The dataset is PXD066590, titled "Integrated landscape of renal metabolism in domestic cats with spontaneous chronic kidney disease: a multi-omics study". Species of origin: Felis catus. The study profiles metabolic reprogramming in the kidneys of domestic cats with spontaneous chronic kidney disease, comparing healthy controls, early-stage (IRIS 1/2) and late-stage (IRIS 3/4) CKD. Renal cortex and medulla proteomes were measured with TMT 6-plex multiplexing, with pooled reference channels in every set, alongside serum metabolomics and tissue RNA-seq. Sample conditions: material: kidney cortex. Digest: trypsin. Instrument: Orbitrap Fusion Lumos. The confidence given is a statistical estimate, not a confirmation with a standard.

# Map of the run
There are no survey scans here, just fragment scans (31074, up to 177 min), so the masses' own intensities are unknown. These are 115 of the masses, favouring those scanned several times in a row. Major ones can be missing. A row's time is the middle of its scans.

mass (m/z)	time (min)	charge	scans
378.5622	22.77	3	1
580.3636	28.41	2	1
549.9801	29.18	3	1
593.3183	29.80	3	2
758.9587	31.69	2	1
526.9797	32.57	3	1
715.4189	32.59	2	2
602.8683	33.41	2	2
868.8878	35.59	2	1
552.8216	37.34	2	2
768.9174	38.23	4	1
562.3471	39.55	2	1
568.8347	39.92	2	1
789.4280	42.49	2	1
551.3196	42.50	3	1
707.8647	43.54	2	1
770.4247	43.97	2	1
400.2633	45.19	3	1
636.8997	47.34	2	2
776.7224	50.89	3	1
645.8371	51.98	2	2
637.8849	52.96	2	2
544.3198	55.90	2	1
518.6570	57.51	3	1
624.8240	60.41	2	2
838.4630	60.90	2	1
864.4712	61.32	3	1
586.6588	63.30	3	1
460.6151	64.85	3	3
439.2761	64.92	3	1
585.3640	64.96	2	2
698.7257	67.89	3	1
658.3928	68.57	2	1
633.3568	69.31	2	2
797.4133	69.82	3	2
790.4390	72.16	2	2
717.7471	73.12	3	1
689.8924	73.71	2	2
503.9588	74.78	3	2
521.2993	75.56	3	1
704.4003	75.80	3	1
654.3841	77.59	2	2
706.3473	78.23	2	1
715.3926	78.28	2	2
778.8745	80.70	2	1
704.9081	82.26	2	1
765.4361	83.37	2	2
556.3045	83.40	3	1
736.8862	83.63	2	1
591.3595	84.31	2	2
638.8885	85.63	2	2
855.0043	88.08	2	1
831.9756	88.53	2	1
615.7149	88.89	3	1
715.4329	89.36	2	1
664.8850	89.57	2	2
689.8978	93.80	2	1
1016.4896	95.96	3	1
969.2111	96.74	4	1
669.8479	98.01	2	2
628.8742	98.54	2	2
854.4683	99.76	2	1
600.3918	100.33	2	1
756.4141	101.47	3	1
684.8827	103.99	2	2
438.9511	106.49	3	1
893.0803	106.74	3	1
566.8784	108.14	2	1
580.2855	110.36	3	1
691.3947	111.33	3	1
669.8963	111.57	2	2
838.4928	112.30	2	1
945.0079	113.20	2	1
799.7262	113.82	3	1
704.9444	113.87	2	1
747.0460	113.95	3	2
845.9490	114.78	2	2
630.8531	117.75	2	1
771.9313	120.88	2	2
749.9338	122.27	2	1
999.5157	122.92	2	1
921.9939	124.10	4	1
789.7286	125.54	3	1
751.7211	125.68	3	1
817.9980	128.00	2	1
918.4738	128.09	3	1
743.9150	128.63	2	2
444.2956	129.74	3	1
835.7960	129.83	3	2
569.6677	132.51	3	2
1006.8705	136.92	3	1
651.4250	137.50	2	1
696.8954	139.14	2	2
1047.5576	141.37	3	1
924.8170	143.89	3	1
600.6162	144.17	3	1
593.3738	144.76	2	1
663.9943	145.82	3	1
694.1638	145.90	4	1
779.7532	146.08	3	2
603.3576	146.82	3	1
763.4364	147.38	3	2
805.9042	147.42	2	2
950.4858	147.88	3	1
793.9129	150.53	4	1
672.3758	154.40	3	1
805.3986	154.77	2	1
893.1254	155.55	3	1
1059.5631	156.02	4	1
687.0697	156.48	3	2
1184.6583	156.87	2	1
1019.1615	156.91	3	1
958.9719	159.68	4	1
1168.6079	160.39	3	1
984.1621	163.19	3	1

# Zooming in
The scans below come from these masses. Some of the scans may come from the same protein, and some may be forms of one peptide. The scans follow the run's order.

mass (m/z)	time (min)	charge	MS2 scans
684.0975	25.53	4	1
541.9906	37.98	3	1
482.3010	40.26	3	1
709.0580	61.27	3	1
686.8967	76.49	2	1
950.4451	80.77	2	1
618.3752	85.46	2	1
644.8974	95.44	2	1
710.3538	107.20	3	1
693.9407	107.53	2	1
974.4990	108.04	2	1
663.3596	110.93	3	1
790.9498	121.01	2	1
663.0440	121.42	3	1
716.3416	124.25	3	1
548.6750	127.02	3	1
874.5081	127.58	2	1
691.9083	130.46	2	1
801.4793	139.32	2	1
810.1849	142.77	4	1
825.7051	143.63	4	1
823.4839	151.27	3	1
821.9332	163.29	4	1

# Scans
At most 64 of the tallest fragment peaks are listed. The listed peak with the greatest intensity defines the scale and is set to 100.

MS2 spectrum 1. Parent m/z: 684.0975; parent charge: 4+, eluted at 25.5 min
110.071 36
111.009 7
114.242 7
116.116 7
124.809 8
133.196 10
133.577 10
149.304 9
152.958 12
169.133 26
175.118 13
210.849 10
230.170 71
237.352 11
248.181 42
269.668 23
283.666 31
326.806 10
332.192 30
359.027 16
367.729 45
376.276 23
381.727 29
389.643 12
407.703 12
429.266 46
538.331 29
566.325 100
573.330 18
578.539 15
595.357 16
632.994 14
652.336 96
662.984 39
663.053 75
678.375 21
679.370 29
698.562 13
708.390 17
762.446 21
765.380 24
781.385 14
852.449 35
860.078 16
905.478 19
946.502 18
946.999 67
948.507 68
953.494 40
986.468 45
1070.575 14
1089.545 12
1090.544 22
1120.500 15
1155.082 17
Suggested sequence: (tmt)-AQHPVPEDTPDNIHTGSAC(cam)TK(tmt)
Confidence in the match: confident, 99%
Next best: nothing close
Fragment assignments: 376.276 y1, 708.390 y4, 852.449 y6, 953.494 y7, 1090.544 y8, 765.380 y12++, 986.468 y16++, 429.266 b2, 566.325 b3, 283.666 b3++, 332.192 b4++, 762.446 b5, 381.727 b5++, 538.331 a3, 110.071 imm(H), 230.170 intact tag

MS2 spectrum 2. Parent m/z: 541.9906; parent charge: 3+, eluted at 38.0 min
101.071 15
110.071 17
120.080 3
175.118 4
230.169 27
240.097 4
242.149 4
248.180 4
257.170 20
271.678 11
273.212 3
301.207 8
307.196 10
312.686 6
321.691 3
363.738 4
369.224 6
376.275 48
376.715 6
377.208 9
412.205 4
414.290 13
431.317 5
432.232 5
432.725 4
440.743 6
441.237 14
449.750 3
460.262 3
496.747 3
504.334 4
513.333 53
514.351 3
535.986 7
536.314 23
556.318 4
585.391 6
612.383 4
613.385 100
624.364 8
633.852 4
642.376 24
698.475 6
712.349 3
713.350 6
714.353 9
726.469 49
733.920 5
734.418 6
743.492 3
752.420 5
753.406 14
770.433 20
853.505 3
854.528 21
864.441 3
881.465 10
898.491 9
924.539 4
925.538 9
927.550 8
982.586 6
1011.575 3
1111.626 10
Suggested sequence: (tmt)-ALQALQQEHK(tmt)
Confidence in the match: confident, 99%
Next best: nothing close
Fragment assignments: 376.275 y1, 513.333 y2, 257.170 y2++, 642.376 y3, 321.691 y3++, 770.433 y4, 898.491 y5, 449.750 y5++, 1011.575 y6, 301.207 b1, 414.290 b2, 613.385 b4, 726.469 b5, 854.528 b6, 982.586 b7, 1111.626 b8, 624.364 y3-H2O, 312.686 y3-H2O++, 752.420 y4-H2O, 753.406 y4-NH3, 376.715 y4-H2O++, 377.208 y4-NH3++, 881.465 y5-NH3, 440.743 y5-H2O++, 441.237 y5-NH3++, 273.212 a1, 514.351 a3, 585.391 a4, 698.475 a5, 535.986 prec-H2O+++, 536.314 prec-NH3+++, 242.149 internal LQ, 101.071 imm(Q), 110.071 imm(H), 230.169 intact tag

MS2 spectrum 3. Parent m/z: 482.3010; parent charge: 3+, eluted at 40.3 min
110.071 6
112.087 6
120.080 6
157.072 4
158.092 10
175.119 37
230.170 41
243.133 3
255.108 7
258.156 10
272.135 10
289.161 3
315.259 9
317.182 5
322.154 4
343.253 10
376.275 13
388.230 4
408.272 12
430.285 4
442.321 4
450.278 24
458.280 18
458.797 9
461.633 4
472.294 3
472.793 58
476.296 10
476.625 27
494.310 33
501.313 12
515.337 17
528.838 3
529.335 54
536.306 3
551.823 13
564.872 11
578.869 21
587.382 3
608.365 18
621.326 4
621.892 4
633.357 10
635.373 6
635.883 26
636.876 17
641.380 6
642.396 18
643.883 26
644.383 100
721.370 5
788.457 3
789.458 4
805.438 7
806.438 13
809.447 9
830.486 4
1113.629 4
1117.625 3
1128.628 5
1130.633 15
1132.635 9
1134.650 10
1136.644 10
Suggested sequence: (tmt)-IDK(tmt)ELVNR
Confidence in the match: confident, 99%
Next best: nothing close
Fragment assignments: 175.119 y1, 289.161 y2, 388.230 y3, 501.313 y4, 494.310 y6++, 551.823 y7++, 343.253 b1, 458.280 b2, 408.272 b3++, 472.793 b4++, 529.335 b5++, 578.869 b6++, 158.092 y1-NH3, 272.135 y2-NH3, 315.259 a1, 430.285 a2, 476.296 prec-H2O+++, 476.625 prec-NH3+++, 243.133 internal EL, 112.087 imm(R-NH3), 230.170 intact tag

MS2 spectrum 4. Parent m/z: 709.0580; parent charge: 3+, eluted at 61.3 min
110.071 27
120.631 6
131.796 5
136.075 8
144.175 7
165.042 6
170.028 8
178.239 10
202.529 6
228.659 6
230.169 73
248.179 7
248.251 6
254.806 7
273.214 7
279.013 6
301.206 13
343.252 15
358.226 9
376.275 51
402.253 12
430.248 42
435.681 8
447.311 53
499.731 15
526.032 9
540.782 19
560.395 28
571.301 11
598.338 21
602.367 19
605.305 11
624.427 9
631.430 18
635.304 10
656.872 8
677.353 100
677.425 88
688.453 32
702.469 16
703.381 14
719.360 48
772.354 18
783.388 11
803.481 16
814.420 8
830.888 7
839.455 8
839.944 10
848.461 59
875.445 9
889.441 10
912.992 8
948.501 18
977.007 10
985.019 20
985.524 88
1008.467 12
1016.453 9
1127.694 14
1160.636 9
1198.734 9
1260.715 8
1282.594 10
Suggested sequence: (tmt)-AEPAPNRDELDQLAK(tmt)
Confidence in the match: confident, 99%
Next best: nothing close
Fragment assignments: 376.275 y1, 447.311 y2, 560.395 y3, 688.453 y4, 803.481 y5, 1160.636 y8, 848.461 y13++, 301.206 b1, 430.248 b2, 598.338 b4, 540.782 b8++, 605.305 b9++, 719.360 b11++, 783.388 b12++, 875.445 b14++, 839.455 y13-H2O++, 948.501 b7-NH3, 273.214 a1, 402.253 a2, 703.381 prec-NH3+++, 230.169 intact tag

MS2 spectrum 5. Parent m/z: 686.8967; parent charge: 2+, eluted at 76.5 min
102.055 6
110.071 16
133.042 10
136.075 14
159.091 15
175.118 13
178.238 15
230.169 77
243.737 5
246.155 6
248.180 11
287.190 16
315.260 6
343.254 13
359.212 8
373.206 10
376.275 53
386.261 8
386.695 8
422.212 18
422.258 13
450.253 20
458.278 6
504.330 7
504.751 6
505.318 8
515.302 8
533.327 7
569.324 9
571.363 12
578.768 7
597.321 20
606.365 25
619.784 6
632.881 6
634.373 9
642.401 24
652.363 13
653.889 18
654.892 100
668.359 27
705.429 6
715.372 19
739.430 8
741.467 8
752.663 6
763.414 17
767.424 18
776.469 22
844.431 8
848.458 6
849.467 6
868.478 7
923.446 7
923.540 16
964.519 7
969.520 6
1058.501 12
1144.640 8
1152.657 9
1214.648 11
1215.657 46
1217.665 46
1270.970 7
Suggested sequence: (tmt)-GYFAVTEK(tmt)
Confidence in the match: confident, 99%
Next best: nothing close
Fragment assignments: 376.275 y1, 505.318 y2, 606.365 y3, 705.429 y4, 776.469 y5, 923.540 y6, 287.190 b1, 450.253 b2, 597.321 b3, 668.359 b4, 767.424 b5, 868.478 b6, 422.258 a2, 569.324 a3, 739.430 a5, 102.055 imm(E), 136.075 imm(Y), 230.169 intact tag

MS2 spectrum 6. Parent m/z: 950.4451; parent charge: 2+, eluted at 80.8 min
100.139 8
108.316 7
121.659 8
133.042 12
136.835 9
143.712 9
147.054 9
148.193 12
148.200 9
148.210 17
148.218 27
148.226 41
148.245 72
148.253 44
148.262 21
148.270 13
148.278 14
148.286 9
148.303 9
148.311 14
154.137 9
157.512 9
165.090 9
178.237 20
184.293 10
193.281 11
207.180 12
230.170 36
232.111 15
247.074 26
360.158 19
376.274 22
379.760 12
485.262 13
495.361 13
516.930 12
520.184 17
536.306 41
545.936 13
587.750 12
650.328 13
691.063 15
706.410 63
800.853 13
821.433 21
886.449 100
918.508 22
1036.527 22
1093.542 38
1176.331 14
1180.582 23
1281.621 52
Suggested sequence: MDLC(cam)VTSGSQDGLC(cam)K(tmt)
Confidence in the match: confident, 99%
Next best: nothing close
Fragment assignments: 376.274 y1, 536.306 y2, 706.410 y4, 821.433 y5, 1036.527 y7, 1093.542 y8, 1180.582 y9, 1281.621 y10, 247.074 b2, 360.158 b3, 520.184 b4, 133.042 imm(C(cam)), 230.170 intact tag

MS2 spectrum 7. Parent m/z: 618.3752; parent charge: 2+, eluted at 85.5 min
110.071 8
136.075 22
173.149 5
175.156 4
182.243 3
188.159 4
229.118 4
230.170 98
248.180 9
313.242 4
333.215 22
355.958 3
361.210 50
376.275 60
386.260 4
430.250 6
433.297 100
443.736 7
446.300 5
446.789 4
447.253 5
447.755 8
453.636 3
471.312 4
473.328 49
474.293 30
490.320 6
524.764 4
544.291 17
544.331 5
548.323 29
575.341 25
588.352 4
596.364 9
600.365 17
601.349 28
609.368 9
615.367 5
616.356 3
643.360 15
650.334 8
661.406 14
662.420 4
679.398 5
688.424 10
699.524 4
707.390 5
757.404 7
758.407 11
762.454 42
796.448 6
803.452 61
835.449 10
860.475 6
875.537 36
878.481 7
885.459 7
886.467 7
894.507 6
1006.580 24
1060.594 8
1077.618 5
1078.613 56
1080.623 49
Suggested sequence: (tmt)-MITIDGK(tmt)
Confidence in the match: confident, 99%
Next best: nothing close
Fragment assignments: 376.275 y1, 433.297 y2, 548.323 y3, 661.406 y4, 762.454 y5, 875.537 y6, 361.210 b1, 474.293 b2, 575.341 b3, 688.424 b4, 803.452 b5, 860.475 b6, 333.215 a1, 446.300 a2, 609.368 prec-H2O++, 229.118 internal ID, 230.170 intact tag

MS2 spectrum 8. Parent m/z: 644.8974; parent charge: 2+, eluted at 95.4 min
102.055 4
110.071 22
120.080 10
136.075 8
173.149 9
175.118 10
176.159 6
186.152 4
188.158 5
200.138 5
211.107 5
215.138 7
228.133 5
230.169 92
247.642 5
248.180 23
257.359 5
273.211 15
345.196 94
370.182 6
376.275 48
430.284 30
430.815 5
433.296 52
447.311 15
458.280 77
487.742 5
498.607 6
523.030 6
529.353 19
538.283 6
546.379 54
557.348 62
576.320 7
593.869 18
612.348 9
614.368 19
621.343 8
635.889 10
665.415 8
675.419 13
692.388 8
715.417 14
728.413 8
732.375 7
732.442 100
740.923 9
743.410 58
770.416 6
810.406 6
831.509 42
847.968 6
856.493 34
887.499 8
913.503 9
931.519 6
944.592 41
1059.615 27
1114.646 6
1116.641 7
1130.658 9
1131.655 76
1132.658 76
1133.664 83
Suggested sequence: (tmt)-DLVGELGK(tmt)
Confidence in the match: confident, 99%
Next best: nothing close
Fragment assignments: 376.275 y1, 433.296 y2, 546.379 y3, 675.419 y4, 732.442 y5, 831.509 y6, 944.592 y7, 345.196 b1, 458.280 b2, 557.348 b3, 614.368 b4, 743.410 b5, 856.493 b6, 715.417 y5-NH3, 430.284 a2, 529.353 a3, 635.889 prec-H2O++, 102.055 imm(E), 230.169 intact tag

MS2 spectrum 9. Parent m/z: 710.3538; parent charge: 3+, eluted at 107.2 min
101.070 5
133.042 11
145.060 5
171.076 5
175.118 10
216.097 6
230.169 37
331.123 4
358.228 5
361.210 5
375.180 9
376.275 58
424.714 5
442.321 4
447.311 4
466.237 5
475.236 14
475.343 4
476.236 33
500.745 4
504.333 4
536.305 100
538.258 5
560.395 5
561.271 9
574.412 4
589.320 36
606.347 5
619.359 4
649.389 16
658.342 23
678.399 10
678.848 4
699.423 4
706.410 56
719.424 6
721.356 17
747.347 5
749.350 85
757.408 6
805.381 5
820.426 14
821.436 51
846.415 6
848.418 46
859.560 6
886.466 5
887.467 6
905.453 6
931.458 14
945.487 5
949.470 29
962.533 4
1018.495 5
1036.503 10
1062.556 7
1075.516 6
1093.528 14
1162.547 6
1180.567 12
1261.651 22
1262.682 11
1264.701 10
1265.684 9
Against scan 6, this peptide measures about 229.16 Da heavier. The peaks in common include scan 6's y1, y2, y4 and y5. Moved by the same mass: scan 6's b2 to 476.236, b3 to 589.320, b4 to 749.350.
Suggested sequence: (tmt)-MDLC(cam)VTSGSQDGLC(cam)K(tmt)
Confidence in the match: confident, 99%
Next best: nothing close
Fragment assignments: 376.275 y1, 536.305 y2, 649.389 y3, 706.410 y4, 821.436 y5, 361.210 b1, 476.236 b2, 589.320 b3, 749.350 b4, 848.418 b5, 949.470 b6, 1036.503 b7, 1093.528 b8, 931.458 b6-H2O, 1018.495 b7-H2O, 1075.516 b8-H2O, 1162.547 b9-H2O, 721.356 a4, 820.426 a5, 145.060 internal SG, 216.097 internal SQ, 331.123 internal SQD, 101.070 imm(Q), 133.042 imm(C(cam)), 230.169 intact tag

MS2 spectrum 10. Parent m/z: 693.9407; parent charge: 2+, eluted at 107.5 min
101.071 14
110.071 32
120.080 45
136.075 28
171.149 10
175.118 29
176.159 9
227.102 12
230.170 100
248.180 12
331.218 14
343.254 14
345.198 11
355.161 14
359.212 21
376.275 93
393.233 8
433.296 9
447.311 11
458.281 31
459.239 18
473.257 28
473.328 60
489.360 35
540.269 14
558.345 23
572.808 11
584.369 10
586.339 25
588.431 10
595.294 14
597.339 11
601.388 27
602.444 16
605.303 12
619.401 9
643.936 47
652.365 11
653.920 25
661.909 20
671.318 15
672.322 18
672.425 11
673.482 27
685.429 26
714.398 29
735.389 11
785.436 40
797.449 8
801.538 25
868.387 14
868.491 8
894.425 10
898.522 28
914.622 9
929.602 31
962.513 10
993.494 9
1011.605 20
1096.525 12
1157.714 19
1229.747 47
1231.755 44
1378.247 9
Suggested sequence: (tmt)-ENIQALLK(tmt)
Confidence in the match: confident, 99%
Next best: nothing close
Fragment assignments: 376.275 y1, 489.360 y2, 602.444 y3, 673.482 y4, 801.538 y5, 914.622 y6, 359.212 b1, 473.257 b2, 586.339 b3, 714.398 b4, 785.436 b5, 898.522 b6, 1011.605 b7, 331.218 a1, 558.345 a3, 685.429 prec-NH3++, 101.071 imm(Q), 230.170 intact tag

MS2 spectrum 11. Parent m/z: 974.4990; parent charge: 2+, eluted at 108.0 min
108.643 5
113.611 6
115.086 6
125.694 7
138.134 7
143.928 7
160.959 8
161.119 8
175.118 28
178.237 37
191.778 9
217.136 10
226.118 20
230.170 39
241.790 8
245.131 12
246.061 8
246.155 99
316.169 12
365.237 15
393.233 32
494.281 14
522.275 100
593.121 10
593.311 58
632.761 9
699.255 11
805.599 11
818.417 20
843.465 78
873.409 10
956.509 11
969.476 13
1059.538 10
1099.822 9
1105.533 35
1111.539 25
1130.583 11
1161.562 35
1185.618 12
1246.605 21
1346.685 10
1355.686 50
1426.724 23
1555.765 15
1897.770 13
Suggested sequence: (tmt)-YEAPQATDGLAGALDAR
Confidence in the match: confident, 99%
Next best: nothing close
Fragment assignments: 175.118 y1, 246.155 y2, 843.465 y9, 1059.538 y11, 1130.583 y12, 1355.686 y14, 1426.724 y15, 1555.765 y16, 393.233 b1, 522.275 b2, 593.311 b3, 818.417 b5, 1105.533 b8, 1346.685 b11, 365.237 a1, 494.281 a2, 226.118 internal PQ, 230.170 intact tag

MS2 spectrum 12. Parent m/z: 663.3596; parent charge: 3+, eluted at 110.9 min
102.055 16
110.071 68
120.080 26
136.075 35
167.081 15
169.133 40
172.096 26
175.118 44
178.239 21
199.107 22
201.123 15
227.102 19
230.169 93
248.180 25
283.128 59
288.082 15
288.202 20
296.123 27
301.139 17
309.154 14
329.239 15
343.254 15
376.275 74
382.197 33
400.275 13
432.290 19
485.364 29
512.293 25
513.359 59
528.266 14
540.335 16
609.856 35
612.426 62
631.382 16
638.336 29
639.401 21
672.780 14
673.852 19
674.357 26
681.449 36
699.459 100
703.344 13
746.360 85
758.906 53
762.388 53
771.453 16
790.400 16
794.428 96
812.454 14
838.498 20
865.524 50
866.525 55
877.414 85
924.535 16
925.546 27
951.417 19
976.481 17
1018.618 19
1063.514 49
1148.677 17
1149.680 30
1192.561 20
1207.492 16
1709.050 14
Suggested sequence: (tmt)-LGLVSPESVDSYSHLR
Confidence in the match: confident, 99%
Next best: nothing close
Fragment assignments: 175.118 y1, 288.202 y2, 512.293 y4, 762.388 y6, 877.414 y7, 976.481 y8, 1063.514 y9, 1192.561 y10, 343.254 b1, 400.275 b2, 513.359 b3, 612.426 b4, 699.459 b5, 925.546 b7, 681.449 b5-H2O, 485.364 a3, 102.055 imm(E), 110.071 imm(H), 136.075 imm(Y), 230.169 intact tag

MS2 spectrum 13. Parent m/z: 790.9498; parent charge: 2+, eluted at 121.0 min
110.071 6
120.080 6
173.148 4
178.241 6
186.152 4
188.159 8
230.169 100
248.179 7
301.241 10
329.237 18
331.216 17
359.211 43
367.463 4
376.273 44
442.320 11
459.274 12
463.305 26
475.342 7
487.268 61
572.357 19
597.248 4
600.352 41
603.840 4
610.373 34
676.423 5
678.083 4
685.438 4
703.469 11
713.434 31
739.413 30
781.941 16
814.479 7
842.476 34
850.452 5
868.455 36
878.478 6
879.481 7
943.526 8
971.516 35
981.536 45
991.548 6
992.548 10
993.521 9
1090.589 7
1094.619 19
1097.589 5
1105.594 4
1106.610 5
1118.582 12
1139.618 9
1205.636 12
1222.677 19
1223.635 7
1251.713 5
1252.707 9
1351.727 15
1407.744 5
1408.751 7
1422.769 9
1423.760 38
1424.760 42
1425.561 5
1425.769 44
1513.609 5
Suggested sequence: (tmt)-EQILEEFSK(tmt)
Confidence in the match: confident, 99%
Next best: nothing close
Fragment assignments: 376.273 y1, 463.305 y2, 610.373 y3, 739.413 y4, 868.455 y5, 981.536 y6, 1094.619 y7, 1222.677 y8, 359.211 b1, 487.268 b2, 600.352 b3, 713.434 b4, 842.476 b5, 971.516 b6, 1118.582 b7, 850.452 y5-H2O, 331.216 a1, 459.274 a2, 572.357 a3, 685.438 a4, 814.479 a5, 943.526 a6, 1090.589 a7, 781.941 prec-H2O++, 120.080 imm(F), 230.169 intact tag

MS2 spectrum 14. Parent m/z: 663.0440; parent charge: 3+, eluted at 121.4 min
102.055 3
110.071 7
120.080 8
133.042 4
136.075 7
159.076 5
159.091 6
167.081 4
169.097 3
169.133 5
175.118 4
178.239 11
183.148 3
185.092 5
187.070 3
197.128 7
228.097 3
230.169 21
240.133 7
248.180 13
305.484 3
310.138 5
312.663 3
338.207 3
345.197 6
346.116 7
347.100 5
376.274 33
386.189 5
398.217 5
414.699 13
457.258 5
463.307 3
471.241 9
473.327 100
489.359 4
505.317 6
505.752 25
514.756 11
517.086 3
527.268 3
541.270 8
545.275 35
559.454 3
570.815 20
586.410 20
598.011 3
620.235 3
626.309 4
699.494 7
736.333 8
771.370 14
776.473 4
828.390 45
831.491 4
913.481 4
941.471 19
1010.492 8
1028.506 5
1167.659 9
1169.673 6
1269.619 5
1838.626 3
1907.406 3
Suggested sequence: (tmt)-DAEPEGLSASTLLPK(tmt) at M+1
Confidence in the match: confident, 99%
Next best: nothing close
Fragment assignments: 376.274 y1, 473.327 y2, 586.410 y3, 699.494 y4, 345.197 b1, 545.275 b3, 771.370 b5, 828.390 b6, 941.471 b7, 1028.506 b8, 527.268 b3-H2O, 1010.492 b8-H2O, 1269.619 b11-H2O, 913.481 a7, 159.076 internal SA, 187.070 internal EG, 102.055 imm(E), 230.169 intact tag

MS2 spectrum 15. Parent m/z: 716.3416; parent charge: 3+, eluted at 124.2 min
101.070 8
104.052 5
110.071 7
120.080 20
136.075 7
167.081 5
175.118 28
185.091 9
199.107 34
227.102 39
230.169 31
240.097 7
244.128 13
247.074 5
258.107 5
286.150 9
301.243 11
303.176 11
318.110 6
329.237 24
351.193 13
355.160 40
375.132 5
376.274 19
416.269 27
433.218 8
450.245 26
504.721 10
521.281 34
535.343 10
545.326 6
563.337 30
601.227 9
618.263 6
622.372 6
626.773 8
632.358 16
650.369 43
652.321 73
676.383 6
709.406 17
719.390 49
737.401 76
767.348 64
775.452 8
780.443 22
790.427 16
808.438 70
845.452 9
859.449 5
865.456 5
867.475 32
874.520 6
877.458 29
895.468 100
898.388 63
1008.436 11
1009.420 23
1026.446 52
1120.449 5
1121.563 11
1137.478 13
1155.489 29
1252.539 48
Suggested sequence: (tmt)-VSFSSASPEQMDMAFQR
Confidence in the match: confident, 99%
Next best: nothing close
Fragment assignments: 175.118 y1, 303.176 y2, 450.245 y3, 521.281 y4, 652.321 y5, 767.348 y6, 898.388 y7, 1026.446 y8, 1155.489 y9, 1252.539 y10, 626.773 y10++, 329.237 b1, 416.269 b2, 563.337 b3, 650.369 b4, 737.401 b5, 808.438 b6, 895.468 b7, 1121.563 b9, 286.150 y2-NH3, 433.218 y3-NH3, 1008.436 y8-H2O, 1009.420 y8-NH3, 504.721 y8-H2O++, 1137.478 y9-H2O, 618.263 y10-NH3++, 545.326 b3-H2O, 632.358 b4-H2O, 719.390 b5-H2O, 790.427 b6-H2O, 877.458 b7-H2O, 301.243 a1, 535.343 a3, 622.372 a4, 709.406 a5, 780.443 a6, 867.475 a7, 167.081 internal SP-H2O, 185.091 internal SP, 199.107 internal PE-CO, 227.102 internal PE, 240.097 internal EQ-H2O, 247.074 internal MD, 258.107 internal EQ, 318.110 internal DMA, 355.160 internal PEQ, 375.132 internal QMD, 601.227 internal PEQMD, 101.070 imm(Q), 104.052 imm(M), 120.080 imm(F), 230.169 intact tag

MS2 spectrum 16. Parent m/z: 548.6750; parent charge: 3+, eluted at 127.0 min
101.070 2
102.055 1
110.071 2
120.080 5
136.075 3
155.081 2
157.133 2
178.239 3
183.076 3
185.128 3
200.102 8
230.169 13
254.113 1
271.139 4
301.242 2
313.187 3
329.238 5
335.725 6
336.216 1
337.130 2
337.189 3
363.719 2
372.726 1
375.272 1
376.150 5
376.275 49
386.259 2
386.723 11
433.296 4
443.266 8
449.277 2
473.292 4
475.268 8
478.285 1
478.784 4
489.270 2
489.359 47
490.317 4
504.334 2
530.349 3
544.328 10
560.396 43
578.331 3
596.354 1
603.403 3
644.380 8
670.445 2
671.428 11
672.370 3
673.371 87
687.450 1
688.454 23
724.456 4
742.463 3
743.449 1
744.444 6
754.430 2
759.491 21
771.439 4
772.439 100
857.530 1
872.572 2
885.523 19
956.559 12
Suggested sequence: (tmt)-VSGAEVIAQALK(tmt)
Confidence in the match: confident, 99%
Next best: nothing close
Fragment assignments: 376.275 y1, 489.359 y2, 560.396 y3, 688.454 y4, 759.491 y5, 872.572 y6, 329.238 b1, 473.292 b3, 544.328 b4, 673.371 b5, 772.439 b6, 885.523 b7, 956.559 b8, 670.445 y4-H2O, 671.428 y4-NH3, 336.216 y4-NH3++, 742.463 y5-NH3, 754.430 b6-H2O, 301.242 a1, 744.444 a6, 857.530 a7, 157.133 internal IA-CO, 185.128 internal IA, 200.102 internal AQ, 271.139 internal AQA, 313.187 internal IAQ, 101.070 imm(Q), 102.055 imm(E), 230.169 intact tag

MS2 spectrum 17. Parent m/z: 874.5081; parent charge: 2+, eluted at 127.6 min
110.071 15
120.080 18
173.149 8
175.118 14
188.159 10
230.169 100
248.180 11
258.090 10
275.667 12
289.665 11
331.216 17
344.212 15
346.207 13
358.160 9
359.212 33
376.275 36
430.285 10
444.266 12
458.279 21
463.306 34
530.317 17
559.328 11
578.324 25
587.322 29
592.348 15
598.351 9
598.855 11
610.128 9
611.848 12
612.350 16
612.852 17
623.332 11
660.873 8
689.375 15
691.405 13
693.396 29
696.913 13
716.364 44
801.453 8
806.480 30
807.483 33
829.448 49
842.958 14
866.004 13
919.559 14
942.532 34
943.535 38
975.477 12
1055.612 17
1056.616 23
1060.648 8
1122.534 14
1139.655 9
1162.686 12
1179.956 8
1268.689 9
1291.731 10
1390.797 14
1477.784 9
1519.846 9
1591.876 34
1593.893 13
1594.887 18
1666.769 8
Suggested sequence: (tmt)-EVEELILTESK(tmt)
Confidence in the match: confident, 99%
Next best: nothing close
Fragment assignments: 376.275 y1, 463.306 y2, 592.348 y3, 693.396 y4, 806.480 y5, 919.559 y6, 359.212 b1, 458.279 b2, 587.322 b3, 716.364 b4, 829.448 b5, 942.532 b6, 1055.612 b7, 331.216 a1, 430.285 a2, 559.328 a3, 801.453 a5, 358.160 internal VEE, 230.169 intact tag, 943.535 b6 iso1

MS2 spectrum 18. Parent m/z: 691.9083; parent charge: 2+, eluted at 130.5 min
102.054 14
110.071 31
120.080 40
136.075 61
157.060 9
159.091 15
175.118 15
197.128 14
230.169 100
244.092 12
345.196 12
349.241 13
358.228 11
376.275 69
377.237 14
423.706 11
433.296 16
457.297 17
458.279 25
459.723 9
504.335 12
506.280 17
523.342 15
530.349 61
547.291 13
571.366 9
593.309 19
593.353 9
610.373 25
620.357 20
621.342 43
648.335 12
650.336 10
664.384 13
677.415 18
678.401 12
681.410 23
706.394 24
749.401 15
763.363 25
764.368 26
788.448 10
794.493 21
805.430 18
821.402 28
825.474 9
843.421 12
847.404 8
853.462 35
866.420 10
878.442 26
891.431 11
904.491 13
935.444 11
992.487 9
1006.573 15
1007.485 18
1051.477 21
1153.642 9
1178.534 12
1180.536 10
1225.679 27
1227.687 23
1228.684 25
Suggested sequence: (tmt)-FESLFPGK(tmt)
Confidence in the match: confident, 99%
Next best: nothing close
Fragment assignments: 376.275 y1, 433.296 y2, 530.349 y3, 677.415 y4, 1006.573 y7, 377.237 b1, 506.280 b2, 593.309 b3, 706.394 b4, 853.462 b5, 349.241 a1, 678.401 a4, 102.054 imm(E), 120.080 imm(F), 230.169 intact tag

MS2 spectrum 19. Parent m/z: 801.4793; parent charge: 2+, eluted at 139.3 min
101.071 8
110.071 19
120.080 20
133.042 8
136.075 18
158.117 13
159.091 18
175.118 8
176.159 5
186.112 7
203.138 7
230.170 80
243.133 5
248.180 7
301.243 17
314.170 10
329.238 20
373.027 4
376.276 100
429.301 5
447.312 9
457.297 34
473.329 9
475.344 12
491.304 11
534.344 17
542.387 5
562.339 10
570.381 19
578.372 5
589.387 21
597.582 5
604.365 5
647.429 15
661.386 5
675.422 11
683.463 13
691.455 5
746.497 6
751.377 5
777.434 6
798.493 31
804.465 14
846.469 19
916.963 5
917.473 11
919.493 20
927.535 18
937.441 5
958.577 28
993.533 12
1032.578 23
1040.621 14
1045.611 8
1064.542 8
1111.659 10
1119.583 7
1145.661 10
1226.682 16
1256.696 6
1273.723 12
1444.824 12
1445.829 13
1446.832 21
Suggested sequence: (tmt)-VQILDELADK(tmt)
Confidence in the match: confident, 99%
Next best: nothing close
Fragment assignments: 376.276 y1, 491.304 y2, 562.339 y3, 675.422 y4, 804.465 y5, 919.493 y6, 1032.578 y7, 1145.661 y8, 1273.723 y9, 329.238 b1, 457.297 b2, 570.381 b3, 683.463 b4, 798.493 b5, 927.535 b6, 1040.621 b7, 1111.659 b8, 1226.682 b9, 1256.696 y9-NH3, 301.243 a1, 429.301 a2, 542.387 a3, 243.133 internal EL, 314.170 internal ELA, 101.071 imm(Q), 230.170 intact tag

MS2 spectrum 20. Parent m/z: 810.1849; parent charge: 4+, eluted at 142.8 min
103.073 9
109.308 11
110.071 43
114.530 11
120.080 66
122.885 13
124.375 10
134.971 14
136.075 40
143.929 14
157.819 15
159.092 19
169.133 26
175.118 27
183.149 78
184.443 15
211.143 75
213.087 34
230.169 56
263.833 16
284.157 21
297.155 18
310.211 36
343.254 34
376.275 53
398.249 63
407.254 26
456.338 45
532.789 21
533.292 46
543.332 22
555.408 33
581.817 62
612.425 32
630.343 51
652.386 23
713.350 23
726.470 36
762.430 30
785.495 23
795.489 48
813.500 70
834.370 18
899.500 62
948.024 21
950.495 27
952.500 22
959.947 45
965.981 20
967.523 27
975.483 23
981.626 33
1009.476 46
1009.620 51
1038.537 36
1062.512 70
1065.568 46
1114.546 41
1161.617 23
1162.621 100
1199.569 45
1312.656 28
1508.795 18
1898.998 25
Suggested sequence: (tmt)-ILVGNSPVPIVFENTDLHSYVVMNHGR at M+1
Confidence in the match: confident, 99%
Next best: nothing close
Fragment assignments: 175.118 y1, 713.350 y6, 975.483 y8, 1062.512 y9, 1199.569 y10, 1312.656 y11, 959.947 y16++, 1009.476 y17++, 1114.546 y19++, 343.254 b1, 456.338 b2, 555.408 b3, 612.425 b4, 726.470 b5, 813.500 b6, 1009.620 b8, 795.489 b6-H2O, 981.626 a8, 284.157 internal SPV, 310.211 internal VPI, 110.071 imm(H), 120.080 imm(F), 136.075 imm(Y), 230.169 intact tag

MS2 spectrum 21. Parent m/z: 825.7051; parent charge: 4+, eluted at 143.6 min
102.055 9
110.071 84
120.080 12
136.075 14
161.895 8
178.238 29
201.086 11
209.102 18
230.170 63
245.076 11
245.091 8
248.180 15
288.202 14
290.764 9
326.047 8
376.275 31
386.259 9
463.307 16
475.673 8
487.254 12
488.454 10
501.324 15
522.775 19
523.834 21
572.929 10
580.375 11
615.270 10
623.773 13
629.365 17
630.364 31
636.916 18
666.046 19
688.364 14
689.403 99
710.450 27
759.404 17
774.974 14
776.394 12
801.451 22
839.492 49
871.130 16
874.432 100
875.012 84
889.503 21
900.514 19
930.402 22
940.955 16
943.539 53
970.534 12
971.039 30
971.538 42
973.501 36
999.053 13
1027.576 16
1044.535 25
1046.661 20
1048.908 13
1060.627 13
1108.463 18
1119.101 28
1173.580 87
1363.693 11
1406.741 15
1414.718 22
Suggested sequence: (tmt)-SLAEEDVAEIQHAEEFLIK(tmt)PESK(tmt)
Confidence in the match: confident, 99%
Next best: nothing close
Fragment assignments: 376.275 y1, 463.307 y2, 689.403 y4, 1046.661 y5, 523.834 y5++, 580.375 y6++, 636.916 y7++, 710.450 y8++, 774.974 y9++, 839.492 y10++, 875.012 y11++, 943.539 y12++, 629.365 y12+++, 501.324 b3, 630.364 b4, 759.404 b5, 874.432 b6, 973.501 b7, 1044.535 b8, 1173.580 b9, 1414.718 b11, 776.394 b12++, 940.955 b15++, 871.130 b19+++, 999.053 y13-NH3++, 201.086 internal AE, 209.102 internal HA, 245.076 internal ED, 102.055 imm(E), 110.071 imm(H), 120.080 imm(F), 230.170 intact tag

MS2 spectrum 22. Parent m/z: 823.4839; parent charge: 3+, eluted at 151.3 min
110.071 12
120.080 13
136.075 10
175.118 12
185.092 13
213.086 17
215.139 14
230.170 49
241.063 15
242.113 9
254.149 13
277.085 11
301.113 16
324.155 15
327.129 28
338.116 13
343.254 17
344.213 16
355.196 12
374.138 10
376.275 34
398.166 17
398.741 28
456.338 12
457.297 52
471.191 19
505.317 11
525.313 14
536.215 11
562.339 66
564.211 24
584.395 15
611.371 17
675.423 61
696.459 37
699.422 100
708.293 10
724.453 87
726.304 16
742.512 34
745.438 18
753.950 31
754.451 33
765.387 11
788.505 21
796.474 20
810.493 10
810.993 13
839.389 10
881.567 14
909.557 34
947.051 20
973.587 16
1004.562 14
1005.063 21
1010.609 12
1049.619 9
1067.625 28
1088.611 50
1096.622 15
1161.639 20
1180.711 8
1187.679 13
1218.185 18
Suggested sequence: (tmt)-LIQDPITGLTVN(deam)GQIIGEK(tmt)
Confidence in the match: fairly confident, 90%
Next best: nothing close
Fragment assignments: 376.275 y1, 505.317 y2, 562.339 y3, 675.423 y4, 788.505 y5, 973.587 y7, 1088.611 y8, 1187.679 y9, 343.254 b1, 456.338 b2, 584.395 b3, 699.422 b4, 796.474 b5, 909.557 b6, 1010.609 b7, 1067.625 b8, 1180.711 b9, 1049.619 b8-H2O, 881.567 a6, 301.113 internal N(deam)GQ, 230.170 intact tag

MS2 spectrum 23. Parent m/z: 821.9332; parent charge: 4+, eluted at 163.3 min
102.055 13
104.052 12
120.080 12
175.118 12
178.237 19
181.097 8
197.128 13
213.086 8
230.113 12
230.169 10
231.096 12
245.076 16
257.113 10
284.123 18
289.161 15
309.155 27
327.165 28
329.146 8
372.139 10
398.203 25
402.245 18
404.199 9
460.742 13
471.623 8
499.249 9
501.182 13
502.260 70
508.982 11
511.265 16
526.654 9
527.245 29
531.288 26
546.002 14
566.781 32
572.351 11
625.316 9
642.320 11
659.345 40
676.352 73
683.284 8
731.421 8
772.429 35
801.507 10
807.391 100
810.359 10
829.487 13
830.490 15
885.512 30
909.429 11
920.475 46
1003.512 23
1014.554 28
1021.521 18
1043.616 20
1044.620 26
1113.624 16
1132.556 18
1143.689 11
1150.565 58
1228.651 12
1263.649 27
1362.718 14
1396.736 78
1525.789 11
Suggested sequence: (tmt)-VMSEMLTELVPTQAEPADVELLQELNR
Confidence in the match: confident, 99%
Next best: nothing close
Fragment assignments: 175.118 y1, 289.161 y2, 402.245 y3, 531.288 y4, 659.345 y5, 772.429 y6, 885.512 y7, 1014.554 y8, 1113.624 y9, 1228.651 y10, 1396.736 y12, 1525.789 y13, 676.352 b4, 807.391 b5, 920.475 b6, 1021.521 b7, 1150.565 b8, 1263.649 b9, 1362.718 b10, 642.320 y5-NH3, 1003.512 b7-H2O, 1132.556 b8-H2O, 197.128 internal VP, 213.086 internal TE-H2O, 230.113 internal TQ, 231.096 internal TE, 284.123 internal PAD, 309.155 internal PTQ-H2O, 327.165 internal PTQ, 329.146 internal QAE, 398.203 internal PTQA, 527.245 internal PTQAE, 625.316 internal PADVEL, 102.055 imm(E), 104.052 imm(M), 230.169 intact tag

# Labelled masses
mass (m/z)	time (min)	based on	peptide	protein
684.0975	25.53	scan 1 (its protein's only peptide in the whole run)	(tmt)-AQHPVPEDTPDNIHTGSAC(cam)TK(tmt)	SLC23A1 (rests on one peptide)
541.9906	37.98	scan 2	(tmt)-ALQALQQEHK(tmt)	TWIST1
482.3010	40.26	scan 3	(tmt)-IDK(tmt)ELVNR	WARS1
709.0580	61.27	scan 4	(tmt)-AEPAPNRDELDQLAK(tmt)	CPA1
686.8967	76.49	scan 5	(tmt)-GYFAVTEK(tmt)	FLII
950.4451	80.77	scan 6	MDLC(cam)VTSGSQDGLC(cam)K(tmt)	AADAT
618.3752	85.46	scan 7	(tmt)-MITIDGK(tmt)	ATP5MC3
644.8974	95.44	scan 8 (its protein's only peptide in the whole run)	(tmt)-DLVGELGK(tmt)	FUCA1 (rests on one peptide)
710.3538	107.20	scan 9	(tmt)-MDLC(cam)VTSGSQDGLC(cam)K(tmt)	AADAT
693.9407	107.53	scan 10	(tmt)-ENIQALLK(tmt)	RAI14
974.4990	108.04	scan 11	(tmt)-YEAPQATDGLAGALDAR	TOM1
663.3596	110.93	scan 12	(tmt)-LGLVSPESVDSYSHLR	RAI14
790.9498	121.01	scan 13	(tmt)-EQILEEFSK(tmt)	SYNCRIP
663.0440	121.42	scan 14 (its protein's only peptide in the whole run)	(tmt)-DAEPEGLSASTLLPK(tmt) at M+1	RABAC1 (rests on one peptide)
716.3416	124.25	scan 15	(tmt)-VSFSSASPEQMDMAFQR	AADAT
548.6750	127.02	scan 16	(tmt)-VSGAEVIAQALK(tmt)	HACL1
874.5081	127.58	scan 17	(tmt)-EVEELILTESK(tmt)	API5
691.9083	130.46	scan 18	(tmt)-FESLFPGK(tmt)	FLII
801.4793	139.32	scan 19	(tmt)-VQILDELADK(tmt)	SH3GL1
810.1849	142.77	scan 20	(tmt)-ILVGNSPVPIVFENTDLHSYVVMNHGR at M+1	NID1
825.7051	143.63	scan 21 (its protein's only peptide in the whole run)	(tmt)-SLAEEDVAEIQHAEEFLIK(tmt)PESK(tmt)	DKC1 (rests on one peptide)
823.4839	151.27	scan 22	(tmt)-LIQDPITGLTVN(deam)GQIIGEK(tmt)	ITIH3
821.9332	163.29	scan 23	(tmt)-VMSEMLTELVPTQAEPADVELLQELNR	TOM1

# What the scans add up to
- Scans 5 and 18: 2 peptides of FLII actin remodeling protein (FLII, A0ABI8AFV7). These scans cover residues 987-994 and 1153-1160 of its 1276 residues.
- Scans 6, 9 and 15: 2 peptides of Aminotransferase class I/classII large domain-containing protein (AADAT, A0ABI7WUM6). These scans cover residues 109-123 and 400-416 of its 425 residues.
- Scans 10 and 12: 2 peptides of Retinoic acid induced 14 (RAI14, A0ABI7Y6W0). These scans cover residues 514-529 and 842-849 of its 986 residues.
- Scans 11 and 23: 2 peptides of Target of myb1 membrane trafficking protein (TOM1, A0ABI7Z3R3). These scans cover residues 233-259 and 386-402 of its 510 residues.